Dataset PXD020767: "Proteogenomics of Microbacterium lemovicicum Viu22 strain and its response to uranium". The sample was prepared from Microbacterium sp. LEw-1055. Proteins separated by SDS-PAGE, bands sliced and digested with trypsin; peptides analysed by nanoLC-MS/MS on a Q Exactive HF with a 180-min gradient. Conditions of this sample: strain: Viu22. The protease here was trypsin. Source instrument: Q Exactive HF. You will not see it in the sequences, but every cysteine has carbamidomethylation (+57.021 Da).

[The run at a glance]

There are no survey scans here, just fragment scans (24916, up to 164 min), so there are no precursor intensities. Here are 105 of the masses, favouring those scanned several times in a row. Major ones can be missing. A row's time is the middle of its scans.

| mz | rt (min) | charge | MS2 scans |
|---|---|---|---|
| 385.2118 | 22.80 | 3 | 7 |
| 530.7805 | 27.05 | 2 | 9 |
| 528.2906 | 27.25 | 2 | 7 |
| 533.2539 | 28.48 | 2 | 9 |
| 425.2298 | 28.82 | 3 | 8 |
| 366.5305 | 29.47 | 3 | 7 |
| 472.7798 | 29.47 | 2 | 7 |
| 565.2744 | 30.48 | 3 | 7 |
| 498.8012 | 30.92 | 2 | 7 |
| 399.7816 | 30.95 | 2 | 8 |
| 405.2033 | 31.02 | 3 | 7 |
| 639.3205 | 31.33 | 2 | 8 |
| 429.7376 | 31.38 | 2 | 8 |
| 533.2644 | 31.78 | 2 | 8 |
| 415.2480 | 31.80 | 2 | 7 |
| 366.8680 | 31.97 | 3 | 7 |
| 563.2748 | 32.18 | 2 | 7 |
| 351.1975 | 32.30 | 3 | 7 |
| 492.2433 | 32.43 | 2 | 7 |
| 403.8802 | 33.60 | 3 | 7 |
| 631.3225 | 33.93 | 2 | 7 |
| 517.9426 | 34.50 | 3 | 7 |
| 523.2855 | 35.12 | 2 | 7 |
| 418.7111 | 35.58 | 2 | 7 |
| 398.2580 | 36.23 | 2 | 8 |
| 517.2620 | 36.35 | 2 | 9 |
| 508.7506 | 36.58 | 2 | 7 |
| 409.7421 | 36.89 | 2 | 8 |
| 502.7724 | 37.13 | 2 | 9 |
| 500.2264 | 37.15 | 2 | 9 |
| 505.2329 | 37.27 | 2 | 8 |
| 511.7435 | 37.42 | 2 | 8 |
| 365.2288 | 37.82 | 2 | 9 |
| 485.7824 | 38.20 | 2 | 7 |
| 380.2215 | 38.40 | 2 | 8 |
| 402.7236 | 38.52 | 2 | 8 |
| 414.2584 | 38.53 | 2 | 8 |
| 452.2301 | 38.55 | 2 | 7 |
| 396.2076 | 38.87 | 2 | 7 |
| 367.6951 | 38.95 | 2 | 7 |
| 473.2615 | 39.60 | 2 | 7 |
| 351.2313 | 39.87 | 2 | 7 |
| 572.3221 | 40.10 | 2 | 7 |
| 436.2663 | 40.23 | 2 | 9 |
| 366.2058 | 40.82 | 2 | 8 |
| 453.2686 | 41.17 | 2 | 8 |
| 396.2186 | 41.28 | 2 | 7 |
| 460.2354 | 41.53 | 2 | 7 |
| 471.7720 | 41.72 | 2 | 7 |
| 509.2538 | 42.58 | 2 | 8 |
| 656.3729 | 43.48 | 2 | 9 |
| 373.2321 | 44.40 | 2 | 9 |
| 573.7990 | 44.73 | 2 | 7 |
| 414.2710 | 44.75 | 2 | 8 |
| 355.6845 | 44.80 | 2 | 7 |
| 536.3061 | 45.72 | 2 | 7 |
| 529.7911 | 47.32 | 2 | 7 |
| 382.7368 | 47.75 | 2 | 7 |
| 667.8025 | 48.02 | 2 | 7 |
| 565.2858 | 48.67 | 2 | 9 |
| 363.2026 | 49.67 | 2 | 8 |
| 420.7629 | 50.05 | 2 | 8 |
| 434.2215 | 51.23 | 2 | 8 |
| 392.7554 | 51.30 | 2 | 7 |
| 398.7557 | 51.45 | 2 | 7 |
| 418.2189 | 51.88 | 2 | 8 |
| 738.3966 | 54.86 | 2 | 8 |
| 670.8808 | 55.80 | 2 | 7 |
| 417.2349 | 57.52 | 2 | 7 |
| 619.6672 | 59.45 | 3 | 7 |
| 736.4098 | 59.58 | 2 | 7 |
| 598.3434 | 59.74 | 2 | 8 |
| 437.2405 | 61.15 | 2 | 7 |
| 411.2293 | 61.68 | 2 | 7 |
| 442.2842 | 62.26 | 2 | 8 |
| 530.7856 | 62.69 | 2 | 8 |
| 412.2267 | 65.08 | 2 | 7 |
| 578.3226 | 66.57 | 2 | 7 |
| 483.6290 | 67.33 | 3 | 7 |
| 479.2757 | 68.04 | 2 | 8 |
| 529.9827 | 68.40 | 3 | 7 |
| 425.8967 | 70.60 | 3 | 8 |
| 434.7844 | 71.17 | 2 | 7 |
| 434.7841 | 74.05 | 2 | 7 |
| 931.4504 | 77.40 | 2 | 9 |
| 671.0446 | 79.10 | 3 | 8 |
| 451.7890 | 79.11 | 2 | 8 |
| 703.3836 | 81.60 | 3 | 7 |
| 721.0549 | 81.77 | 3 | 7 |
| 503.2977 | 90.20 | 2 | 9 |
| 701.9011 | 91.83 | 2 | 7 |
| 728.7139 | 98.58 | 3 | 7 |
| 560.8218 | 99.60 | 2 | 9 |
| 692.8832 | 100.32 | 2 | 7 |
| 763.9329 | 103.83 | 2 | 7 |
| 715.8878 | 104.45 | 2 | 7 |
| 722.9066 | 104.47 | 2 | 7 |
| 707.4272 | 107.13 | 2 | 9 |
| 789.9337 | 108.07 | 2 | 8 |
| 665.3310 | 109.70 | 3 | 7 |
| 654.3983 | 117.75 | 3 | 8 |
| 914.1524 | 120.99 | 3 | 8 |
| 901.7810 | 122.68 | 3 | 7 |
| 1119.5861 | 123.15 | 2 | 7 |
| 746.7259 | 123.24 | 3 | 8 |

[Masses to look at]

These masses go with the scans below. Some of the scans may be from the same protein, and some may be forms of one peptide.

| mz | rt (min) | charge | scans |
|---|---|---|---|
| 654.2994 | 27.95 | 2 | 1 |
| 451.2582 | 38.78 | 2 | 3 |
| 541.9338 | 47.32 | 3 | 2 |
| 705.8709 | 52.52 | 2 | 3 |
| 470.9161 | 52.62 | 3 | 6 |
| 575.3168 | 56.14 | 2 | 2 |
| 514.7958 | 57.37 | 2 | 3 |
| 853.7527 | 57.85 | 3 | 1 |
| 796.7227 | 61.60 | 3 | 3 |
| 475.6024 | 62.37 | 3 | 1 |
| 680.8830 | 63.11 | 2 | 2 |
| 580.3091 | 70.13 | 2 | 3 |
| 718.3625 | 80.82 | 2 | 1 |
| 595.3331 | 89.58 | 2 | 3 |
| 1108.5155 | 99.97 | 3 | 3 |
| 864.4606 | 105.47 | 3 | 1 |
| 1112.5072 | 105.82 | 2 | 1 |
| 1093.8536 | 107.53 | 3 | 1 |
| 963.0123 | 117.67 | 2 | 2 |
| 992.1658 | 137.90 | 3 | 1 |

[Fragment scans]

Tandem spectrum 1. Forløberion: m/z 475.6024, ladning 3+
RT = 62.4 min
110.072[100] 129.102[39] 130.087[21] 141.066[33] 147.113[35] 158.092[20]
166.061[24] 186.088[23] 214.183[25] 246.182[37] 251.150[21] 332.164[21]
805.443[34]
Peak labels: imm H 110.072; y1-H2O 129.102; y1-NH3 130.087; y1 147.113; a2 158.092; b2 186.088; y2 246.182; int LH 251.150; y7 805.443
Best match: ANAILHPYAIDVK
How sure: fairly confident, 90%

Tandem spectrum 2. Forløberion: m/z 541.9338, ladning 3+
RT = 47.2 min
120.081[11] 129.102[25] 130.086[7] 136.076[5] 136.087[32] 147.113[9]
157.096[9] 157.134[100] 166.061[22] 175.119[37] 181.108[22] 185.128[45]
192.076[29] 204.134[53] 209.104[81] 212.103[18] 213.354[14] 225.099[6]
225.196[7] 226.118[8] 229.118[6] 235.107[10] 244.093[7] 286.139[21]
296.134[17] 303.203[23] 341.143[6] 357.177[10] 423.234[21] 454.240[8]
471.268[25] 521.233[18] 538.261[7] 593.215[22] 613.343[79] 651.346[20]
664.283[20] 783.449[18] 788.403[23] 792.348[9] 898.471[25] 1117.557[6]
Peak labels: imm F 120.081; y1 175.119; a2 181.108; b2 209.104; b3 296.134; int PNE 341.143; y3 423.234; y4-NH3 521.233; y4 538.261; y5 651.346; y6 788.403; y9 1117.557
Best match: AHSPNESLHLDTFR
How sure: confident, 99%
Protein: Peptidase M20 dimerisation domain-containing protein (NS220_01285, A0A147F1D4, Microbacterium testaceum)
Probably mixed in: ALDGIAAPQAR (2+, m/z 541.80): b2 185.128; b4 357.177; y4 471.268; y6 613.343; y8 783.449; y9 898.471

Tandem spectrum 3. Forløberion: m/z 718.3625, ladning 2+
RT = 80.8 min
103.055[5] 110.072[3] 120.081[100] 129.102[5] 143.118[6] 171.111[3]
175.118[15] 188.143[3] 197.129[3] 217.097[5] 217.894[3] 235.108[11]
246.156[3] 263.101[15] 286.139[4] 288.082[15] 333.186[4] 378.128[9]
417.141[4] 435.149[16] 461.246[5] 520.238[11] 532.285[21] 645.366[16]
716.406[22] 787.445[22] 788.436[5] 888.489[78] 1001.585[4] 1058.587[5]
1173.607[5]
Peak labels: imm F 120.081; int GI-CO 143.118; int GI 171.111; y1 175.118; a2 235.108; y2 246.156; b2 263.101; int DGI 286.139; int DDG 288.082; y3 333.186; b3 378.128; b4-H2O 417.141; b4 435.149; y4 461.246; y5 532.285; y6 645.366; y7 716.406; y8 787.445; y9 888.489; y10 1001.585; y11 1058.587; y12 1173.607
Best match: FDDGITAALAQSAR
How sure: confident, 99%

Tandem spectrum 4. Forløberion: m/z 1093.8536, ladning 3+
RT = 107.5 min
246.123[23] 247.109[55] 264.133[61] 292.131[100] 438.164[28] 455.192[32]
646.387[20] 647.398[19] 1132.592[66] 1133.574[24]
Peak labels: a2 264.133; b2 292.131; b3-NH3 438.164; b3 455.192; y6 646.387; y11 1132.592
Best match: QYYQFPDDLDVDRYTIDGVSQDTISAVR
How sure: tentative, 60%
Other possibilities: something else (tentative, 40%)

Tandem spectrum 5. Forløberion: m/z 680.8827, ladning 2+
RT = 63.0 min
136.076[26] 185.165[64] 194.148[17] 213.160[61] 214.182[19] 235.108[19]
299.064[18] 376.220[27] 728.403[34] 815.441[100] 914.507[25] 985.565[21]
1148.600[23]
Peak labels: imm Y 136.076; a2 185.165; b2 213.160; int YA 235.108; b3 376.220; y8 728.403; y9 815.441; y10 914.507; y12 1148.600
Best match: VIYAVSGSAPLGAR
How sure: fairly confident, 90%

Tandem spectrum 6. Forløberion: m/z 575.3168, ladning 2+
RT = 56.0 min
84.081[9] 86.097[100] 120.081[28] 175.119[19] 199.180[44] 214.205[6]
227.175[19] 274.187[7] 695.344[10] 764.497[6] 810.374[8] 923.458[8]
Peak labels: imm L/I 86.097; y1 175.119; a2 199.180; b2 227.175; y7 695.344; y8 810.374; y9 923.458
Best match: IIIDTYGGAAR
How sure: fairly confident, 90%

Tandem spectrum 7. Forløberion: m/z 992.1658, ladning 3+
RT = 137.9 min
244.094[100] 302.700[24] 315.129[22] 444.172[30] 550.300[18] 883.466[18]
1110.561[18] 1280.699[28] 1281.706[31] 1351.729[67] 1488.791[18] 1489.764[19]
Peak labels: b3 244.094; b4 315.129; b5 444.172; y4 550.300; y7 883.466; y11 1280.699; y11 iso1 1281.706; y12 1351.729; y13 1488.791
Best match: DAGAELSAVEAETLEHAGLVQYAVIFDR
How sure: fairly confident, 90%

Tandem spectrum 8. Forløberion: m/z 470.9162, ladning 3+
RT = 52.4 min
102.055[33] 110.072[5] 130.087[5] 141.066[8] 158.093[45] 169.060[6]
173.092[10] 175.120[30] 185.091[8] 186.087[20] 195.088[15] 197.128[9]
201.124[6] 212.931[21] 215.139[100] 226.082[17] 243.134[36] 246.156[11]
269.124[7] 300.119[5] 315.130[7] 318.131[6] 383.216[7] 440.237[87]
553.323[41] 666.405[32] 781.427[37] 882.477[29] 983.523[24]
Peak labels: imm E 102.055; imm H 110.072; y1-NH3 158.093; int AT 173.092; y1 175.120; int NA 186.087; int GH 195.088; a2 215.139; b2 243.134; y2 246.156; int TTD-H2O 300.119; int ENA 315.130; int TTD 318.131; y3 383.216; y4 440.237; y5 553.323; y6 666.405; y7 781.427; y8 882.477; y9 983.523
Best match: LENATTDLLGHAR
How sure: confident, 99%

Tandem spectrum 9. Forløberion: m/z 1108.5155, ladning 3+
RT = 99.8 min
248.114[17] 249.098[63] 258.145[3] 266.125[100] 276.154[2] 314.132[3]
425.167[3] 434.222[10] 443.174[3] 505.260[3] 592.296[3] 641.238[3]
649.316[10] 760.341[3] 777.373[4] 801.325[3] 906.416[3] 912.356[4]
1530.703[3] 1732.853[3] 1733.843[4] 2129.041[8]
Peak labels: b2-H2O 248.114; b2-NH3 249.098; y2-H2O 258.145; b2 266.125; y2 276.154; int PTD 314.132; y4 434.222; int PTDE 443.174; y5 505.260; y6 592.296; y7 649.316; y8-NH3 760.341; y8 777.373; y9 906.416; y15 1732.853; y15 iso1 1733.843; y19 2129.041
Best match: HQPTDESEAAEPLADWERELLEQGSAGTEK
How sure: fairly confident, 90%

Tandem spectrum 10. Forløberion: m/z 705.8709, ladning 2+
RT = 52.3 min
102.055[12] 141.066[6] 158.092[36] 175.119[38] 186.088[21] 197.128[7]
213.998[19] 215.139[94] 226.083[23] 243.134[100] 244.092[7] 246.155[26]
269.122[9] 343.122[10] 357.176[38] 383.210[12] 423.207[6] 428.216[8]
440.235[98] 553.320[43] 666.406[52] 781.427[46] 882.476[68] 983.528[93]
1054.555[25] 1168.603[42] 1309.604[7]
Same neutral mass as scan 8, in a different charge state and at about the same time. Recurring here: that scan's y2, y3, y4, y5, y6, y7, y8 and y9.
Peak labels: imm E 102.055; y1-NH3 158.092; y1 175.119; int NA 186.088; a2 215.139; int EN-H2O 226.083; b2 243.134; int EN 244.092; y2 246.155; b3 357.176; y3 383.210; y4-NH3 423.207; b4 428.216; y4 440.235; y5 553.320; y6 666.406; y7 781.427; y8 882.476; y9 983.528; y10 1054.555; y11 1168.603
Best match: LENATTDLLGHAR
How sure: confident, 99%

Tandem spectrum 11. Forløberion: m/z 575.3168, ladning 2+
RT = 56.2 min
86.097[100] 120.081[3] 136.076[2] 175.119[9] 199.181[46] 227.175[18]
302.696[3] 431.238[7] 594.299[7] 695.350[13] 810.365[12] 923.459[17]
Same precursor as scan 6 and at about the same time. The peaks in common include that scan's b2, y1, y7, y8 and y9.
Peak labels: imm L/I 86.097; imm Y 136.076; y1 175.119; a2 199.181; b2 227.175; y5 431.238; y6 594.299; y7 695.350; y8 810.365; y9 923.459
Best match: IIIDTYGGAAR
How sure: confident, 99%

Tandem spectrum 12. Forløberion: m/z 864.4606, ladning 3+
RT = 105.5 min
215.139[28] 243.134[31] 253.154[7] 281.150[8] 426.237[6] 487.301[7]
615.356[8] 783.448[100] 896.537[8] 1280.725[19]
Peak labels: a2 215.139; b2 243.134; y5 487.301; y6 615.356; y8 783.448; y9 896.537; y13 1280.725
Best match: LEAGMPLYGHELGLDVLPAQAGLAR
How sure: fairly confident, 90%

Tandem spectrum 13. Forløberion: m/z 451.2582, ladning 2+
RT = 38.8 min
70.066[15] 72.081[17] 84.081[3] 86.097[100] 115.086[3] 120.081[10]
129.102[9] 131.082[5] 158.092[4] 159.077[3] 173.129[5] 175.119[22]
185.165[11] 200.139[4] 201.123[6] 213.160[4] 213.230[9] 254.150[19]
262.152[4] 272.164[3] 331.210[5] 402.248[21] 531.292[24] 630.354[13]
Peak labels: imm V 72.081; imm L/I 86.097; a2 131.082; y1-NH3 158.092; b2 159.077; int SL-CO 173.129; y1 175.119; int LV-CO 185.165; int SL 201.123; int LV 213.160; b3-H2O 254.150; b3 272.164; y3 331.210; y4 402.248; y5 531.292; y6 630.354
Best match: ASLVEAGVR
How sure: confident, 99%

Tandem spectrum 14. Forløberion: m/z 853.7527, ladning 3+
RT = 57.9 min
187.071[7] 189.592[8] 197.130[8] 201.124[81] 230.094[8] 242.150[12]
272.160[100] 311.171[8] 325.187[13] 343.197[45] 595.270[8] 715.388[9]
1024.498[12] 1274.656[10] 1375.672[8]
Peak labels: int EG 187.071; y3++ 197.130; b2 201.124; int AAV 242.150; b3 272.160; b4-H2O 325.187; b4 343.197; y7 715.388; y10 1024.498; y13 1375.672
Best match: SIAAVAEGEPCVTHIGHDGAGHFVK
How sure: leaning, 75%
Other possibilities: SIAAIAEGEPCVTHVGHDGAGHFVK (doubtful, 15%)
The fragments do not clearly separate these candidates.

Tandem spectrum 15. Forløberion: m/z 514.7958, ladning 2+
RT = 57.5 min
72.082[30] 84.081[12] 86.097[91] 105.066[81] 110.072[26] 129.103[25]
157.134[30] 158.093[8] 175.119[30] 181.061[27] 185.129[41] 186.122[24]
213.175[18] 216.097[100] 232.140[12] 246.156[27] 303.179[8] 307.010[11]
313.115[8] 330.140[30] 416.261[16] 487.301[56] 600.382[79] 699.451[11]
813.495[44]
Peak labels: imm V 72.082; imm L/I 86.097; int LA-CO 157.134; y1-NH3 158.093; y1 175.119; int LA 185.129; b2 216.097; y2 232.140; y3 303.179; b3-NH3 313.115; b3 330.140; y4 416.261; y5 487.301; y6 600.382; y7 699.451; y8 813.495
Best match: SQNVLALAGR
How sure: confident, 99%

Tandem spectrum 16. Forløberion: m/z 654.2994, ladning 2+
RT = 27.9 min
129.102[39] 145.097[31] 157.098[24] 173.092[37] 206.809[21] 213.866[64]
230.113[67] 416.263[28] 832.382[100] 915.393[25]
Peak labels: int GV-CO 129.102; a2 145.097; int GV 157.098; b2 173.092; b3 230.113; y4 416.263; y8 832.382
Best match: TAGVM(+15.99)GEDDAVAR
How sure: fairly confident, 90%

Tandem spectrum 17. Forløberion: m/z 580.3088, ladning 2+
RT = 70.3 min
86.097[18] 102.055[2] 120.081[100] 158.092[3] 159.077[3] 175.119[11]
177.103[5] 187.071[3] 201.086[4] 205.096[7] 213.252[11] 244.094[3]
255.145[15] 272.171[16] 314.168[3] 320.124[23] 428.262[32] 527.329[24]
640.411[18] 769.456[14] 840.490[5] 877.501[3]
Peak labels: imm L/I 86.097; imm E 102.055; imm F 120.081; y1-NH3 158.092; int DA-CO 159.077; y1 175.119; a2 177.103; int DA 187.071; int AE 201.086; b2 205.096; int GDA 244.094; y2-NH3 255.145; y2 272.171; int AEL 314.168; b3 320.124; y4 428.262; y5 527.329; y6 640.411; y7 769.456; y8 840.490
Best match: FGDAELVGVPR
How sure: confident, 99%

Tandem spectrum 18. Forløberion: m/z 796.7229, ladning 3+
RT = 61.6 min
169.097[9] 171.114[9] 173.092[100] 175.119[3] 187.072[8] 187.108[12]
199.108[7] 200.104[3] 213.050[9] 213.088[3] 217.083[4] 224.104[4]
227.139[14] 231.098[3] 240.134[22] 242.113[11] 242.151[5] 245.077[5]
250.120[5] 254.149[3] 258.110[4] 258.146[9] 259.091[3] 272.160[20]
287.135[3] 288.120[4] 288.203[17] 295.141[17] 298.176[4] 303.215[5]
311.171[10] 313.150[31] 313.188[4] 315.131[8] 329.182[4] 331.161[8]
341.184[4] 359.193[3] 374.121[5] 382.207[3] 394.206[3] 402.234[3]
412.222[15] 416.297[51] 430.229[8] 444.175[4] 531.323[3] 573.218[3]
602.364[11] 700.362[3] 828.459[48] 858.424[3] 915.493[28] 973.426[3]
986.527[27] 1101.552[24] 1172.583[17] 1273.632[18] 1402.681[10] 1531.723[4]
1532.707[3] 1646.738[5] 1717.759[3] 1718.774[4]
Peak labels: int VS-H2O 169.097; int AV 171.114; b2 173.092; int AD 187.072; int VS 187.108; int GAA 200.104; int ET-H2O 213.088; int DE-CO 217.083; int ET 231.098; int AVS-H2O 240.134; int AIG 242.151; int DE 245.077; b3-H2O 254.149; int AAD 258.110; int AVS 258.146; int EE 259.091; b3 272.160; int TAD 288.120; y2 303.215; int AIGA 313.188; int GAAD 315.131; int AVSA 329.182; b4-H2O 341.184; b4 359.193; int DEE 374.121; a5 402.234; b5-H2O 412.222; y3 416.297; b5 430.229; y4 531.323; y5 602.364; y7 828.459; y8 915.493; y9 986.527; y10 1101.552; y11 1172.583; y12 1273.632; y13 1402.681; y14 1531.723; y15 1646.738; y16 1717.759; y16 iso1 1718.774
Best match: TAVSAIGAADEETADASPEADLRK
How sure: confident, 99%

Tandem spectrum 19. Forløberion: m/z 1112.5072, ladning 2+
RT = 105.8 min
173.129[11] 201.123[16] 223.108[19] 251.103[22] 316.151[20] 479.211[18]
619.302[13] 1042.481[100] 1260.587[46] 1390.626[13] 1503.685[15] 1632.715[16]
Peak labels: int SI-CO 173.129; int SI 201.123; a2 223.108; b2 251.103; int SID 316.151; b4 479.211; y5 619.302; y8 1042.481; y10 1260.587; y13 1632.715
Best match: YSIDIENEFAPYYVESER
How sure: fairly confident, 90%

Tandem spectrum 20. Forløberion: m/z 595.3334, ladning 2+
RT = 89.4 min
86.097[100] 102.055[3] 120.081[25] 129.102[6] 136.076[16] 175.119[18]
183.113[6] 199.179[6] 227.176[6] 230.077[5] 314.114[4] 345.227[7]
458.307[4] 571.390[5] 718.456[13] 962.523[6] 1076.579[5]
Peak labels: imm L/I 86.097; imm E 102.055; imm F 120.081; y1 175.119; int LL-CO 199.179; int LL 227.176; int ND 230.077; y3 345.227; y4 458.307; y5 571.390; y6 718.456; y8 962.523; y9 1076.579
Best match: INDEFLLAVR
How sure: confident, 99%

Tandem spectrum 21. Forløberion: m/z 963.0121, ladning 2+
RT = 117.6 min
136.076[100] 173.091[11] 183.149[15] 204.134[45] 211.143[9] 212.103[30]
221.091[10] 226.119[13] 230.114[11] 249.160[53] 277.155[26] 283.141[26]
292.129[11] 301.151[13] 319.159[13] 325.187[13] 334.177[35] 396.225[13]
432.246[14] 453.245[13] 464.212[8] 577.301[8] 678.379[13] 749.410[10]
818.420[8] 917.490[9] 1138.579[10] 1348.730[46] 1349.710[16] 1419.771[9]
Peak labels: imm Y 136.076; int AT 173.091; int PL-CO 183.149; y2 204.134; int PL 211.143; int GAT-H2O 212.103; int YG 221.091; int GAT 230.114; a2 249.160; b2 277.155; int YGA 292.129; y3-H2O 301.151; y3 319.159; int PLN 325.187; b3 334.177; int APLN 396.225; y4 432.246; int PLNQ 453.245; b6 577.301; y6 678.379; y7 749.410; y10 1138.579; y12 1348.730; y13 1419.771
Best match: LYGATAPLNQFAFVLDGK
How sure: confident, 99%

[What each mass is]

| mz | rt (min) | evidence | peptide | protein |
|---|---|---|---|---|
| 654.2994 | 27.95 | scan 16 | TAGVM(+15.99)GEDDAVAR | - |
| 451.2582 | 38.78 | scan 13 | ASLVEAGVR | - |
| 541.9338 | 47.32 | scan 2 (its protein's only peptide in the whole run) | AHSPNESLHLDTFR | Peptidase M20 dimerisation domain-containing protein (A0A147F1D4) (rests on one peptide) |
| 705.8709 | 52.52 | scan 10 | LENATTDLLGHAR | - |
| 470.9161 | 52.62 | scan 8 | LENATTDLLGHAR | - |
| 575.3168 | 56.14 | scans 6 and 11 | IIIDTYGGAAR | - |
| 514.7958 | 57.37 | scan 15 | SQNVLALAGR | - |
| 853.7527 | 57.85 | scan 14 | SIAAVAEGEPCVTHIGHDGAGHFVK (uncertain) | - |
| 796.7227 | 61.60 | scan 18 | TAVSAIGAADEETADASPEADLRK | - |
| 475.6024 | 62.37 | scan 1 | ANAILHPYAIDVK | - |
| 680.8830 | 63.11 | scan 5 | VIYAVSGSAPLGAR | - |
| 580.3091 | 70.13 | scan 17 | FGDAELVGVPR | - |
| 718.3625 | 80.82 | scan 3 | FDDGITAALAQSAR | - |
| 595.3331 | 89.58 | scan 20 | INDEFLLAVR | - |
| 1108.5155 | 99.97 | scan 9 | HQPTDESEAAEPLADWERELLEQGSAGTEK | - |
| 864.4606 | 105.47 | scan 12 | LEAGMPLYGHELGLDVLPAQAGLAR | - |
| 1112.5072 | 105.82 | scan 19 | YSIDIENEFAPYYVESER | - |
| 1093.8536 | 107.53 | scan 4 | QYYQFPDDLDVDRYTIDGVSQDTISAVR (uncertain) | - |
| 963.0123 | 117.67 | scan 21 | LYGATAPLNQFAFVLDGK | - |
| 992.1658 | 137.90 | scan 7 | DAGAELSAVEAETLEHAGLVQYAVIFDR | - |